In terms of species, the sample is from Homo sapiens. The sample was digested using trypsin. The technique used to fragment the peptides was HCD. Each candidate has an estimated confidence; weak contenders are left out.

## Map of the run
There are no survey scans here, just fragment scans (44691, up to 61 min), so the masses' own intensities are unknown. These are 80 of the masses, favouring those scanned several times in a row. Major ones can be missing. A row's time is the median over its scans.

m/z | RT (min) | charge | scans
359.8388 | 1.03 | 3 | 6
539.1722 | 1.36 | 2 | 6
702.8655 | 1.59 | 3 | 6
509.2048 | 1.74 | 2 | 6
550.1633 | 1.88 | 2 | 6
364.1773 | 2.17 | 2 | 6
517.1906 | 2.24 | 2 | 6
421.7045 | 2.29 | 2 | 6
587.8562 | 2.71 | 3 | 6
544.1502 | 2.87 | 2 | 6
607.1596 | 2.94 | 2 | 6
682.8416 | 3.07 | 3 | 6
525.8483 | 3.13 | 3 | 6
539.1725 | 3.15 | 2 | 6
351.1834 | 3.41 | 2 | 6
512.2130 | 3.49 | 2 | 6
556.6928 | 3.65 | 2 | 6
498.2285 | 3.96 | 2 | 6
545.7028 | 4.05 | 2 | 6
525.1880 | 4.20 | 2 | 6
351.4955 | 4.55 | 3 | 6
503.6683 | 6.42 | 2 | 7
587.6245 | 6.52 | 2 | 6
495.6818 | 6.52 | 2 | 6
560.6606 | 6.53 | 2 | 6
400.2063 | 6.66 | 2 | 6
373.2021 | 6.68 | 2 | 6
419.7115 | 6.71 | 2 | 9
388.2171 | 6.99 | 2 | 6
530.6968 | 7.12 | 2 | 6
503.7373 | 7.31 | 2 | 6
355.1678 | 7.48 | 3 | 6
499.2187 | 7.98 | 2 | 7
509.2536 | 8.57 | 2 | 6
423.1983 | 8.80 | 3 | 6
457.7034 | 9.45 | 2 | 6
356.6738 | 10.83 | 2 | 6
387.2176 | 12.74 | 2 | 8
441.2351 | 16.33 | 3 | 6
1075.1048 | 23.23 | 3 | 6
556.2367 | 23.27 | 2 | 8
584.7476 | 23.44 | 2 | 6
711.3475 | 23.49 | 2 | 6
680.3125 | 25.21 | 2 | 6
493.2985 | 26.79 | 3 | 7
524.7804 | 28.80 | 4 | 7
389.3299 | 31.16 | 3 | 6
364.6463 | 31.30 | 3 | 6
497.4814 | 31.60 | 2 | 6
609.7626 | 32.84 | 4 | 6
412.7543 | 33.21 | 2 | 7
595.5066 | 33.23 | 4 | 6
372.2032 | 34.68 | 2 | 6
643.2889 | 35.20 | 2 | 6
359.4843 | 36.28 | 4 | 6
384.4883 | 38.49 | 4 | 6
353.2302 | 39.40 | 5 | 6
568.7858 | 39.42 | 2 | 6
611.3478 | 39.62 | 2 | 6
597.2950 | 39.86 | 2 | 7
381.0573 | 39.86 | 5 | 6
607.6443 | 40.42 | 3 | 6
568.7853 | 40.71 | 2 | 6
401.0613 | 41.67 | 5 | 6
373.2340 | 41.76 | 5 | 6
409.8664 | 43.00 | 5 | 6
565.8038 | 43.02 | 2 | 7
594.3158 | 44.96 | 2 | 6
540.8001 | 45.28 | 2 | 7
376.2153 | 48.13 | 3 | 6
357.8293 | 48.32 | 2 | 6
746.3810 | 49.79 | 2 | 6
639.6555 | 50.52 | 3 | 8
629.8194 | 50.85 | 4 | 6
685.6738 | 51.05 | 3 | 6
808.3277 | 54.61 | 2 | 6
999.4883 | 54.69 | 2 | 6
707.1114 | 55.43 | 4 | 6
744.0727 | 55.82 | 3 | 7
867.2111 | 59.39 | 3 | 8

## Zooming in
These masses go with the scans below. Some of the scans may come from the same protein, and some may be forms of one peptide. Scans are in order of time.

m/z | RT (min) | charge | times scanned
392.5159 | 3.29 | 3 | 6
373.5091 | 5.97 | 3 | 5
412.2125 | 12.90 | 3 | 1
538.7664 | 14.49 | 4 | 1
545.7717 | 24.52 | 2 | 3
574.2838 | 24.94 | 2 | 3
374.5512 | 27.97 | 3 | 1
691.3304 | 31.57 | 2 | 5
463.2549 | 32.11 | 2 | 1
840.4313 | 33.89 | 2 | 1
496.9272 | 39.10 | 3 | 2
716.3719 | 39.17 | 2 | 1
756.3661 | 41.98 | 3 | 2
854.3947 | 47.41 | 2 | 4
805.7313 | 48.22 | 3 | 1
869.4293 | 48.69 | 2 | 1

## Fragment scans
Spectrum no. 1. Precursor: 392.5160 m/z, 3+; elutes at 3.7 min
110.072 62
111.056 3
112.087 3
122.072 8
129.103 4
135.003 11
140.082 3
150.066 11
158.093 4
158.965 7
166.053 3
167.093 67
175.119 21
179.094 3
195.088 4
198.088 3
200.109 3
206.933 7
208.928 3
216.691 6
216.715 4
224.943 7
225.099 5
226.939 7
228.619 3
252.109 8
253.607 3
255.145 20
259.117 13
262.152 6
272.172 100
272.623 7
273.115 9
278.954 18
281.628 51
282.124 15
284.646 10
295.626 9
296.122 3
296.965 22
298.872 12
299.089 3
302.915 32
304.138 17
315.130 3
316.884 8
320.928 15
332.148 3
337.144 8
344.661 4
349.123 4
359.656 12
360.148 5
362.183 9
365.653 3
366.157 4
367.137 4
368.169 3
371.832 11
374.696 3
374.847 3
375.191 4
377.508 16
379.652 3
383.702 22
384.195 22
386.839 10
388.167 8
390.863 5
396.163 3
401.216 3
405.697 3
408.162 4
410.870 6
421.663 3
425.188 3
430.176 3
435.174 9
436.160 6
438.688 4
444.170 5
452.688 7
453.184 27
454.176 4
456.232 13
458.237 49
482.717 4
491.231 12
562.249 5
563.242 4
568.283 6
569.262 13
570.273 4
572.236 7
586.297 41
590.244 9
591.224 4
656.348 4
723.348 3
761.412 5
Peptide call: (cam)-HGNSHQGEPR (uncertain, 50%) or H(cam)GNSHQGEPR (uncertain, 40%)
These differ only in where the modification sits.
Interpreted peaks (first sequence):
175.119	y1
272.172	y2
401.216	y3
458.237	y4
586.297	y5
723.348	y6
362.183	y6++
405.697	y7++
491.231	y9++
195.088	b1
252.109	b2
366.157	b3
453.184	b4
590.244	b5
295.626	b5++
359.656	b6++
388.167	b7++
452.688	b8++
158.093	y1-NH3
255.145	y2-NH3
568.283	y5-H2O
569.262	y5-NH3
284.646	y5-H2O++
482.717	y9-NH3++
349.123	b3-NH3
435.174	b4-H2O
436.160	b4-NH3
572.236	b5-H2O
379.652	b7-NH3++
444.170	b8-NH3++
167.093	a1
425.188	a4
562.249	a5
386.839	precursor-NH3+++
225.099	int(SH)
315.130	int(QGE)
396.163	int(GNSH)
110.072	imm(H)
112.087	imm(R-NH3)

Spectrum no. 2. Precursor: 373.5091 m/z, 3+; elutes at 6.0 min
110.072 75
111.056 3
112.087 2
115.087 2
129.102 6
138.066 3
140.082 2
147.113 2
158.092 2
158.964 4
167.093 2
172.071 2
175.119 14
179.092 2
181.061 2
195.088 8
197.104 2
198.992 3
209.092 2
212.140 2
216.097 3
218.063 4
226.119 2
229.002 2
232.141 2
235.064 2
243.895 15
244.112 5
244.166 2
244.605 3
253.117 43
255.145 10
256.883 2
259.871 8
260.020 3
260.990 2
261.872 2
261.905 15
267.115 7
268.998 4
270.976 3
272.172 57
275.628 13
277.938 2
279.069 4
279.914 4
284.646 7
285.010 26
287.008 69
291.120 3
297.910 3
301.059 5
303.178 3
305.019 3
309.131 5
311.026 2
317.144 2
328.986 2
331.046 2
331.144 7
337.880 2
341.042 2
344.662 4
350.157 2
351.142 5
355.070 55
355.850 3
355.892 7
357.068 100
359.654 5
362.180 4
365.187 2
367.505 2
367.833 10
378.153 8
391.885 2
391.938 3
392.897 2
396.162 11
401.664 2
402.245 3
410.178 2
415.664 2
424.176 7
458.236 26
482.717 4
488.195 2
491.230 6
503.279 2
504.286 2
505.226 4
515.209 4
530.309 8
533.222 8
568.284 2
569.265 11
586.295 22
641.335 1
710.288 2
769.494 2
Peptide call: HGNSHQGEPR (secure, 99%)
Interpreted peaks:
175.119	y1
272.172	y2
458.236	y4
586.295	y5
362.180	y6++
491.230	y9++
195.088	b2
309.131	b3
396.162	b4
533.222	b5
267.115	b5++
331.144	b6++
359.654	b7++
424.176	b8++
158.092	y1-NH3
255.145	y2-NH3
568.284	y5-H2O
569.265	y5-NH3
284.646	y5-H2O++
482.717	y9-NH3++
291.120	b3-H2O
378.153	b4-H2O
515.209	b5-H2O
351.142	b7-NH3++
415.664	b8-NH3++
167.093	a2
505.226	a5
367.505	precursor-H2O+++
367.833	precursor-NH3+++
410.178	int(SHQG)
110.072	imm(H)
112.087	imm(R-NH3)

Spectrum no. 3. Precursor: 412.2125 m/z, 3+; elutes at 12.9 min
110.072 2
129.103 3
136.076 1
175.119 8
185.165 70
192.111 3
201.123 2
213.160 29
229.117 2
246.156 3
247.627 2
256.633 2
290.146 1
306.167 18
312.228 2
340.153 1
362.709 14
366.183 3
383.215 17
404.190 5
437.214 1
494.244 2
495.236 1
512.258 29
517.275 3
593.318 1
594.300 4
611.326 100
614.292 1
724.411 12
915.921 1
Peptide call: KVTM(ox)QNLNDR (probable, 85%)
Interpreted peaks:
175.119	y1
290.146	y2
404.190	y3
517.275	y4
614.292	y5-NH3
495.236	y8-H2O++

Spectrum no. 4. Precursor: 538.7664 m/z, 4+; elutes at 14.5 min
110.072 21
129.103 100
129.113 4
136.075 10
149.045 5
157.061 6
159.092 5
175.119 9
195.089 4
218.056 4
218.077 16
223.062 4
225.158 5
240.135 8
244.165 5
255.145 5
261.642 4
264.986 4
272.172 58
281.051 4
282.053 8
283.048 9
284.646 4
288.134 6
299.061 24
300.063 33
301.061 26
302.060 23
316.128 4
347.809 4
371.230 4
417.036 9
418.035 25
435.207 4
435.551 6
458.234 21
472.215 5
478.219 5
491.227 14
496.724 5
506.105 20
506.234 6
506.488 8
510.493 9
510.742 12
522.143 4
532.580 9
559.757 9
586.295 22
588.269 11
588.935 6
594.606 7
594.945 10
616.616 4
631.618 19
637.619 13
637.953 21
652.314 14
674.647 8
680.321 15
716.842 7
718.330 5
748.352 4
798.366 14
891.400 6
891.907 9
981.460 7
Peptide call: IKEWYEKH(cam)GNSHQGEPR (outside chance, 35%) or IKEWYEK(cam)HGNSHQGEPR (outside chance, 25%) or IKEWYEKHGNSH(cam)QGEPR (outside chance, 10%)
These differ only in where the modification sits.
Interpreted peaks (first sequence):
175.119	y1
272.172	y2
458.234	y4
586.295	y5
981.460	y9
491.227	y9++
588.269	y10++
652.314	y11++
435.207	y11+++
716.842	y12++
478.219	y12+++
798.366	y13++
532.580	y13+++
891.400	y14++
594.606	y14+++
637.619	y15+++
680.321	y16+++
510.493	y16++++
371.230	b3
255.145	y2-NH3
284.646	y5-H2O++
225.158	b2-NH3
110.072	imm(H)
129.113	imm(R)
136.075	imm(Y)
159.092	imm(W)
510.742	y16++++ 13C
594.945	y14+++ 13C
637.953	y15+++ 13C
891.907	y14++ 13C

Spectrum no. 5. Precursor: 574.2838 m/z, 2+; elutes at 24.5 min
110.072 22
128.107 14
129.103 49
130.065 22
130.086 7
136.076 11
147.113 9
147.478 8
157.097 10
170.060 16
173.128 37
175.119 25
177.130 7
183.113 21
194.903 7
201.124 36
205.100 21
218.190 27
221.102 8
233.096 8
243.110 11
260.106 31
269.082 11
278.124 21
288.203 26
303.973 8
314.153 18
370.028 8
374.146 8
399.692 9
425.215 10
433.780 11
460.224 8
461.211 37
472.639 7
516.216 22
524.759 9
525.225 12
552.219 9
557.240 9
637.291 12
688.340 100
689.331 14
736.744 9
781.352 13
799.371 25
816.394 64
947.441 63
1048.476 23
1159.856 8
Peptide call: VTMQNLND(cam)R (favoured, 75%)
Interpreted peaks:
175.119	y1
461.211	y3
688.340	y5
816.394	y6
947.441	y7
1048.476	y8
201.124	b2
460.224	b4
799.371	y6-NH3
399.692	y6-H2O++
183.113	b2-H2O
314.153	b3-H2O
557.240	b5-NH3
173.128	a2
205.100	int(TM-CO)
233.096	int(TM)
243.110	int(QN)
260.106	int(MQ)

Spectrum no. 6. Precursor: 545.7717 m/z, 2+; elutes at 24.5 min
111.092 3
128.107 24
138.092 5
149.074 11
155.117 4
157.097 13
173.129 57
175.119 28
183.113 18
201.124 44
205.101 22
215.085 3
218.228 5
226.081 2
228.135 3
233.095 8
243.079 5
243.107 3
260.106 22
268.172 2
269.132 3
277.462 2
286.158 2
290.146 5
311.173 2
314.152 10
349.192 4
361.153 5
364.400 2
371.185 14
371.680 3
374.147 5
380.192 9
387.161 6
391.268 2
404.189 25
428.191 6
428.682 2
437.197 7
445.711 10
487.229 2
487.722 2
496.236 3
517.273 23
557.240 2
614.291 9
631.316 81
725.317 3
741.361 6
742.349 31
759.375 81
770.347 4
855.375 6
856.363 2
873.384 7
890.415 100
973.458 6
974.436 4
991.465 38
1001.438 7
Relative to scan 3, the neutral mass is about 144.09 Da lighter. The peaks in common include that scan's y1, y2, y3 and y4.
Peptide call: VTMQNLNDR (secure, 99%)
Interpreted peaks:
175.119	y1
290.146	y2
404.189	y3
517.273	y4
631.316	y5
759.375	y6
380.192	y6++
890.415	y7
445.711	y7++
991.465	y8
496.236	y8++
201.124	b2
387.161	y3-NH3
614.291	y5-NH3
741.361	y6-H2O
742.349	y6-NH3
371.185	y6-H2O++
371.680	y6-NH3++
873.384	y7-NH3
437.197	y7-NH3++
973.458	y8-H2O
974.436	y8-NH3
487.229	y8-H2O++
487.722	y8-NH3++
183.113	b2-H2O
314.152	b3-H2O
557.240	b5-NH3
173.129	a2
205.101	int(TM-CO)
215.085	int(TM-H2O)
228.135	int(NL)
233.095	int(TM)
243.107	int(QN)
260.106	int(MQ)
361.153	int(TMQ)
374.147	int(MQN)

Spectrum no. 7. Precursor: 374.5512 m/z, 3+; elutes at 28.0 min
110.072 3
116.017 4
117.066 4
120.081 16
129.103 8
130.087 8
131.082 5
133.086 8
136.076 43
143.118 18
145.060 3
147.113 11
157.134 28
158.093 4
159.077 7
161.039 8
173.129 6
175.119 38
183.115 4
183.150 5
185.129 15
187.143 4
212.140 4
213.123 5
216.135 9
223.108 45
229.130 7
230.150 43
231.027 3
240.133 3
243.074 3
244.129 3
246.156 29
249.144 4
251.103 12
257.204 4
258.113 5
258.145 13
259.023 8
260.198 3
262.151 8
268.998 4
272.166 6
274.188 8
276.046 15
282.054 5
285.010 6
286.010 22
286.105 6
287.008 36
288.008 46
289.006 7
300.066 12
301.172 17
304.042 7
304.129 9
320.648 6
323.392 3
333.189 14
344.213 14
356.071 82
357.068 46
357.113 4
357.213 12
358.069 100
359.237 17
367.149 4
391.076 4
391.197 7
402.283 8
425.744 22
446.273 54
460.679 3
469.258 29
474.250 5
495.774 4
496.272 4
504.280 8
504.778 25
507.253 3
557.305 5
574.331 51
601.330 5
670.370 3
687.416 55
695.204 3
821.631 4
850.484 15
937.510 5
Peptide call: LASYLD(cam)KVR (favoured, 70%)
Interpreted peaks:
175.119	y1
274.188	y2
402.283	y3
574.331	y4
687.416	y5
344.213	y5++
850.484	y6
425.744	y6++
937.510	y7
469.258	y7++
504.778	y8++
185.129	b2
158.093	y1-NH3
557.305	y4-NH3
495.774	y8-H2O++
157.134	a2
136.076	imm(Y)
496.272	y8-H2O++ 13C

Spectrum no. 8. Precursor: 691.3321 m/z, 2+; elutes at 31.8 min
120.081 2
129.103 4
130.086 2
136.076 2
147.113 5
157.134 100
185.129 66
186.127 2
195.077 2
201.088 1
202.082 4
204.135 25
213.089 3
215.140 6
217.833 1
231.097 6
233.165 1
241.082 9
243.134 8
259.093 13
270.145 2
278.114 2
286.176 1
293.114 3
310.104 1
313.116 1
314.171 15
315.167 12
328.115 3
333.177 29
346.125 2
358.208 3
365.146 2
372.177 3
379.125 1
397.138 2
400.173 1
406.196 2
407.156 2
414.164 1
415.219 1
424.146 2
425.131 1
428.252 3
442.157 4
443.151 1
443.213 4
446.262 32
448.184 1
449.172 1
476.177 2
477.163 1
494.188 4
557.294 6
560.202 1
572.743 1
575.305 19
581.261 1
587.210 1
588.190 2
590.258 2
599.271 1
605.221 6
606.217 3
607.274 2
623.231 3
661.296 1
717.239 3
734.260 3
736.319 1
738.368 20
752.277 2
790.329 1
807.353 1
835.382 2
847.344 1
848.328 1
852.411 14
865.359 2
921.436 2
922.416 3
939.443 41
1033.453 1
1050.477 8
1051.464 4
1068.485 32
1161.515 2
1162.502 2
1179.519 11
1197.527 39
Peptide call: ALEESNYELEGK (secure, 99%)
Interpreted peaks:
147.113	y1
204.135	y2
333.177	y3
446.262	y4
575.305	y5
738.368	y6
852.411	y7
939.443	y8
1068.485	y9
1197.527	y10
599.271	y10++
185.129	b2
314.171	b3
443.213	b4
807.353	b7
129.103	y1-H2O
130.086	y1-NH3
315.167	y3-H2O
428.252	y4-H2O
557.294	y5-H2O
835.382	y7-NH3
921.436	y8-H2O
922.416	y8-NH3
1050.477	y9-H2O
1051.464	y9-NH3
1179.519	y10-H2O
590.258	y10-H2O++
790.329	b7-NH3
157.134	a2
286.176	a3
415.219	a4
202.082	int(SN)
215.140	int(LE-CO)
231.097	int(EE-CO)
241.082	int(EE-H2O)
243.134	int(LE)
259.093	int(EE)
278.114	int(NY)
293.114	int(YE)
328.115	int(EES-H2O)
346.125	int(EES)
365.146	int(SNY)
372.177	int(LEE)
406.196	int(YEL)
407.156	int(NYE)
494.188	int(ESNY)
136.076	imm(Y)

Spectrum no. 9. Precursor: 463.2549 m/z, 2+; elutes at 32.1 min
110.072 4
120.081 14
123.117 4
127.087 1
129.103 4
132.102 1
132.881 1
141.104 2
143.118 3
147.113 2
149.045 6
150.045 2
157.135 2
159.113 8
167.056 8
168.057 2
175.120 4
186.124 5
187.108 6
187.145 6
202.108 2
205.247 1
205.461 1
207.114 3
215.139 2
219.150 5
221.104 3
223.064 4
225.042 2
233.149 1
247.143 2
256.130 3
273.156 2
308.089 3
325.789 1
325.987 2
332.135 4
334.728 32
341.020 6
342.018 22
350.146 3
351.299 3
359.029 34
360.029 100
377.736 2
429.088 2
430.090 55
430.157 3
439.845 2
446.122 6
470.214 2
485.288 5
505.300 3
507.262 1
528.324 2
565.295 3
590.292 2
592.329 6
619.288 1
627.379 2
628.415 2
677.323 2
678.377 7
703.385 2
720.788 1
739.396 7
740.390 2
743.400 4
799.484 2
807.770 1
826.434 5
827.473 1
Peptide call: VSFSK(cam)STI (uncertain, 40%)
Interpreted peaks:
132.102	y1
233.149	y2
505.300	y4
592.329	y5
739.396	y6
826.434	y7
187.108	b2
215.139	y2-H2O
159.113	a2
120.081	imm(F)

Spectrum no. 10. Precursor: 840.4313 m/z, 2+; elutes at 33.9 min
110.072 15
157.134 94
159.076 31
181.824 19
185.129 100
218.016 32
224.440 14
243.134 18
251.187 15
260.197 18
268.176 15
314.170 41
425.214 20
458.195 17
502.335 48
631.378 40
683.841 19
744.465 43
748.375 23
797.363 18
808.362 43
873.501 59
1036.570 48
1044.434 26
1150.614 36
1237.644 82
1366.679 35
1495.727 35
Relative to scan 8, this peptide measures about 298.20 Da heavier. Shared peaks include scan 8's b2 and b3. Moved by the same mass: that scan's y2 to 502.335 (y4 here), y3 to 631.378 (y5 here), y4 to 744.465 (y6 here), y5 to 873.501 (y7 here), y6 to 1036.570 (y8 here).
Peptide call: ALEESNYELEGK(cam)IK (favoured, 70%)
Interpreted peaks:
260.197	y2
502.335	y4
631.378	y5
744.465	y6
873.501	y7
1036.570	y8
1150.614	y9
1237.644	y10
1366.679	y11
683.841	y11++
1495.727	y12
748.375	y12++
185.129	b2
314.170	b3
157.134	a2
243.134	int(LE)

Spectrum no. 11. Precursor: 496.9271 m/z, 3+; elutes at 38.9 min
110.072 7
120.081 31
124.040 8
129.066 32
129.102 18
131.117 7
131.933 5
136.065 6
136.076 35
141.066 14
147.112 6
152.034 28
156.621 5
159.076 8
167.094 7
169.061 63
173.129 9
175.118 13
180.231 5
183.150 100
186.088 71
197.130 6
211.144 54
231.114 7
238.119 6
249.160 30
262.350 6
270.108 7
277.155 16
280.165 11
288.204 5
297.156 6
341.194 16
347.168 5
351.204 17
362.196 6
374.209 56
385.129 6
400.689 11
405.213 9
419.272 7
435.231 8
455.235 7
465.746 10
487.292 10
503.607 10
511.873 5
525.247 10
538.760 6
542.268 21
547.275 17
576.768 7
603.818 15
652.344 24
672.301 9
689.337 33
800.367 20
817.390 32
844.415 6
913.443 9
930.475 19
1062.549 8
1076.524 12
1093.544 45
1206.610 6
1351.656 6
Peptide call: GQPIYIQFSNH(cam)K (probable, 90%)
Interpreted peaks:
147.112	y1
341.194	y2
455.235	y3
542.268	y4
689.337	y5
817.390	y6
930.475	y7
465.746	y7++
1093.544	y8
547.275	y8++
603.818	y9++
652.344	y10++
435.231	y10+++
186.088	b2
129.102	y1-H2O
525.247	y4-NH3
800.367	y6-NH3
400.689	y6-NH3++
1076.524	y8-NH3
538.760	y8-NH3++
169.061	b2-NH3
183.150	int(PI-CO)
211.144	int(PI)
249.160	int(IY-CO)
277.155	int(IY)
374.209	int(PIY)
405.213	int(YIQ)
487.292	int(PIYI)
110.072	imm(H)
120.081	imm(F)
136.076	imm(Y)

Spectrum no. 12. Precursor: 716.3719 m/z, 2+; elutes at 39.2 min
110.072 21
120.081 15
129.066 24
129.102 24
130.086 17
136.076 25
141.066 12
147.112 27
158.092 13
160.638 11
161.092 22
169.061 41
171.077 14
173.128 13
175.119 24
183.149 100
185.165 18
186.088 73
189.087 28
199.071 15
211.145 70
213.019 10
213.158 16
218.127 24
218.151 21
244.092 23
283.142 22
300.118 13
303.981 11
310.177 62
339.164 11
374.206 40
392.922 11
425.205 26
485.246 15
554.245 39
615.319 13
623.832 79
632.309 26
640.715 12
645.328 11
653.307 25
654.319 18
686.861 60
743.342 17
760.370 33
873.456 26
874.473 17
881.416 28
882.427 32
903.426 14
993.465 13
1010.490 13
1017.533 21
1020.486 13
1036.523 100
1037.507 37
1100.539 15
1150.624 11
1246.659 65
Compared with scan 11, the neutral mass is about 57.03 Da lighter. Shared peaks include that scan's b2 and y1. Moved by the same mass: that scan's y4 to 485.246, y5 to 632.309, y6 to 760.370, y7 to 873.456, y8 to 1036.523.
Peptide call: GQPIYIQFSNHK (secure, 99%)
Interpreted peaks:
147.112	y1
485.246	y4
632.309	y5
760.370	y6
873.456	y7
1036.523	y8
1246.659	y10
623.832	y10++
186.088	b2
283.142	b3
129.102	y1-H2O
130.086	y1-NH3
743.342	y6-NH3
615.319	y10-NH3++
169.061	b2-NH3
158.092	a2
374.206	int(PIY)
110.072	imm(H)
120.081	imm(F)
136.076	imm(Y)

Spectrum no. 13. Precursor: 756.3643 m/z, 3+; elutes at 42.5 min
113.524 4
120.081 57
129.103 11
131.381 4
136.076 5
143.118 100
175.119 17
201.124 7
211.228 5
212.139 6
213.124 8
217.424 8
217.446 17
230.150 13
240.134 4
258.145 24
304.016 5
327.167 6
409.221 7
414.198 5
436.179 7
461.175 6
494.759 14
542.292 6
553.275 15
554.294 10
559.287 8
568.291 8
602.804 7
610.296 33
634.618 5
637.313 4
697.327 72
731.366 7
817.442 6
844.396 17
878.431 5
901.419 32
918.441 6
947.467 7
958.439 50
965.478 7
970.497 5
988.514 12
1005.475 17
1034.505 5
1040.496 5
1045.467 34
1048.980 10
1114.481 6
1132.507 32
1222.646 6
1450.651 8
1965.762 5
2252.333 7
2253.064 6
Peptide call: (cam)-ISSSKGSLGGGFSSGGFSGGSFSR (probable, 90%)
Interpreted peaks:
175.119	y1
409.221	y3
553.275	y5
610.296	y6
697.327	y7
844.396	y8
901.419	y9
958.439	y10
1045.467	y11
1132.507	y12
1450.651	y16
918.441	y20++
1005.475	y22++
1048.980	y23++
258.145	b2
817.442	b8
988.514	b11
494.759	b11++
568.291	b12++
1114.481	y12-H2O
240.134	b2-H2O
327.167	b3-H2O
414.198	b4-H2O
542.292	b5-H2O
970.497	b11-H2O
559.287	b12-H2O++
602.804	b13-H2O++
143.118	a1
230.150	a2
201.124	int(SL)
120.081	imm(F)

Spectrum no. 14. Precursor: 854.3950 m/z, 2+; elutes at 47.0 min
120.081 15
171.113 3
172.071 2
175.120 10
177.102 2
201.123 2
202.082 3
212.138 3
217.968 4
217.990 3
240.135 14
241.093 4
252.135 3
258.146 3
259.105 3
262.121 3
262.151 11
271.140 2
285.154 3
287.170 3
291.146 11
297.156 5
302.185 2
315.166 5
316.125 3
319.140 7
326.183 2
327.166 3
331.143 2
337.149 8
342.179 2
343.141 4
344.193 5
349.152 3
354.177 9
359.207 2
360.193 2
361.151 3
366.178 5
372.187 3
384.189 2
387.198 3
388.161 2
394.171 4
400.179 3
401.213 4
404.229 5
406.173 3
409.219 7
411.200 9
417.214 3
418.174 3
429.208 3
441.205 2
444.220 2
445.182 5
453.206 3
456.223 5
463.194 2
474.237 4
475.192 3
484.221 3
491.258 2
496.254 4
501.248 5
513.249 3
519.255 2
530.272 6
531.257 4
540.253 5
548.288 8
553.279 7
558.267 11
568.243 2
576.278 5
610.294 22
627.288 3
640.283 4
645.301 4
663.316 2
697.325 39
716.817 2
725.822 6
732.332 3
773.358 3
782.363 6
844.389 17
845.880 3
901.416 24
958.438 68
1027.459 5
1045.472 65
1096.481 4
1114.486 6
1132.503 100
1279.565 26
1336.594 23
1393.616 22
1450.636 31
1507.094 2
Against scan 13, the neutral mass is about 559.30 Da lighter. The peaks in common include scan 13's y6, y7, y8, y9, y10, y11, y12 and y16. Moved by the same mass, divided by the ion's charge: that scan's b8 to 258.146 (b3 here), b11 to 429.208 (b6 here), y22++ to 725.822 (y16++ here).
Peptide call: GSLGGGFSSGGFSGGSFSR (secure, 99%)
Interpreted peaks:
175.120	y1
262.151	y2
409.219	y3
496.254	y4
553.279	y5
610.294	y6
697.325	y7
844.389	y8
901.416	y9
958.438	y10
1045.472	y11
1132.503	y12
1279.565	y13
640.283	y13++
1336.594	y14
1393.616	y15
1450.636	y16
725.822	y16++
782.363	y17++
258.146	b3
315.166	b4
372.187	b5
429.208	b6
576.278	b7
663.316	b8
1027.459	y11-H2O
1114.486	y12-H2O
716.817	y16-H2O++
773.358	y17-H2O++
240.135	b3-H2O
297.156	b4-H2O
354.177	b5-H2O
411.200	b6-H2O
558.267	b7-H2O
645.301	b8-H2O
732.332	b9-H2O
287.170	a4
344.193	a5
401.213	a6
845.880	precursor-NH3++
171.113	int(LG)
172.071	int(GGG)
201.123	int(SL)
202.082	int(SGG)
285.154	int(LGGG)
319.140	int(GGGF)
349.152	int(GGFS)
120.081	imm(F)

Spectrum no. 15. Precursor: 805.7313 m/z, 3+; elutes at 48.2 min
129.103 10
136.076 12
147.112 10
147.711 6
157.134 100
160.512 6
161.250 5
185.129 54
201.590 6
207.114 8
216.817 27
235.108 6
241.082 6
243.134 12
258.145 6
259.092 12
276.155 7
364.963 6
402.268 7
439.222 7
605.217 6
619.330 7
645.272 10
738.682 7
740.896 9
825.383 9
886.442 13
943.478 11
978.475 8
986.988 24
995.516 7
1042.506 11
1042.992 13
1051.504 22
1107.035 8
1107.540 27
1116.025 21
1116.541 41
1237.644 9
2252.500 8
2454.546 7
Against scan 8, this peptide measures about 1033.52 Da heavier. Shared peaks include that scan's b2 and y1. Moved by the same mass, divided by the ion's charge: that scan's y2 to 1237.644 (y9 here), y10++ to 1116.025 (y17++ here).
Peptide call: ALEESNYELEGK(cam)IKEWYEK (favoured, 70%)
Interpreted peaks:
147.112	y1
276.155	y2
439.222	y3
995.516	y7
1237.644	y9
619.330	y9++
886.442	y13++
943.478	y14++
986.988	y15++
1051.504	y16++
1116.025	y17++
185.129	b2
129.103	y1-H2O
258.145	y2-H2O
978.475	y7-NH3
1042.506	y16-H2O++
1042.992	y16-NH3++
1107.035	y17-H2O++
157.134	a2
241.082	int(EE-H2O)
243.134	int(LE)
259.092	int(EE)
136.076	imm(Y)

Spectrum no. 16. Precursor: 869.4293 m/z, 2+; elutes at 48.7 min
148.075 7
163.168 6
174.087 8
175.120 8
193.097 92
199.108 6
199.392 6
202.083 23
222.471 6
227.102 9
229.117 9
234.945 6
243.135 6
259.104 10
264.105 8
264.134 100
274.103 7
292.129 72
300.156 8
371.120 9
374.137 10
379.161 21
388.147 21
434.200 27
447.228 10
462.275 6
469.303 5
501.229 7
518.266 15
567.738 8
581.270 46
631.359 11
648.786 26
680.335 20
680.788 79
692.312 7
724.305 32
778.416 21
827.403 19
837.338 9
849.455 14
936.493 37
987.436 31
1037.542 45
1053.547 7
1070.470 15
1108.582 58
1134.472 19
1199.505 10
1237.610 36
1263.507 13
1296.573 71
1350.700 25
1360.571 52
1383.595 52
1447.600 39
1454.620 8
Peptide call: NSGELEATSAFLASGQR (secure, 99%)
Interpreted peaks:
175.120	y1
447.228	y4
518.266	y5
631.359	y6
778.416	y7
849.455	y8
936.493	y9
1037.542	y10
1108.582	y11
1237.610	y12
1350.700	y13
202.083	b2
259.104	b3
388.147	b4
501.229	b5
371.120	b4-NH3
174.087	a2
274.103	int(SGE)
300.156	int(GEL)

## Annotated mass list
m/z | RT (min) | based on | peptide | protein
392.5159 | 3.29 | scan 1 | (cam)-HGNSHQGEPR (site uncertain) | KRT10 (or a close relative), a contaminant
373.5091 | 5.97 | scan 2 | HGNSHQGEPR | KRT10 (or a close relative), a contaminant
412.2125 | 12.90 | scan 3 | KVTM(ox)QNLNDR | KRT10 (or a close relative), a contaminant
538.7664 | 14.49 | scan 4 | IKEWYEKH(cam)GNSHQGEPR (only a guess) | KRT10 (or a close relative), a contaminant, if the peptide is right
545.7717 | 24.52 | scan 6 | VTMQNLNDR | KRT10 (or a close relative), a contaminant
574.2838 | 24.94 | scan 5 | VTMQNLND(cam)R (uncertain) | KRT10 (or a close relative), a contaminant, if the peptide is right
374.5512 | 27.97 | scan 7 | LASYLD(cam)KVR (uncertain) | KRT10 (or a close relative), a contaminant, if the peptide is right
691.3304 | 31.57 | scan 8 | ALEESNYELEGK | KRT10 (or a close relative), a contaminant
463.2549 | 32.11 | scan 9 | VSFSK(cam)STI (only a guess) | PTBP1 (or a close relative), if the peptide is right
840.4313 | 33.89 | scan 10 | ALEESNYELEGK(cam)IK (uncertain) | KRT10 (or a close relative), a contaminant, if the peptide is right
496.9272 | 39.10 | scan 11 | GQPIYIQFSNH(cam)K | PTBP1
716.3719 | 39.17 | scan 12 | GQPIYIQFSNHK | PTBP1
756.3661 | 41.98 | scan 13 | (cam)-ISSSKGSLGGGFSSGGFSGGSFSR | KRT10 (or a close relative), a contaminant
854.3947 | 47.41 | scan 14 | GSLGGGFSSGGFSGGSFSR | KRT10 (or a close relative), a contaminant
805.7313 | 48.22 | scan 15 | ALEESNYELEGK(cam)IKEWYEK (uncertain) | KRT10 (or a close relative), a contaminant, if the peptide is right
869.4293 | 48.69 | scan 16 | NSGELEATSAFLASGQR | TERF2IP

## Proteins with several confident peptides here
- Scans 1, 2, 3, 6, 8, 13 and 14: 6 peptides of Keratin, type I cytoskeletal 10 (KRT10, P13645), a common contaminant. These scans cover residues 36-59, 147-156, 166-177 and 185-194 of its 584 residues. 2 of the peptides could also come from a close relative. Scans 4, 5, 7, 10 and 15 may belong here too.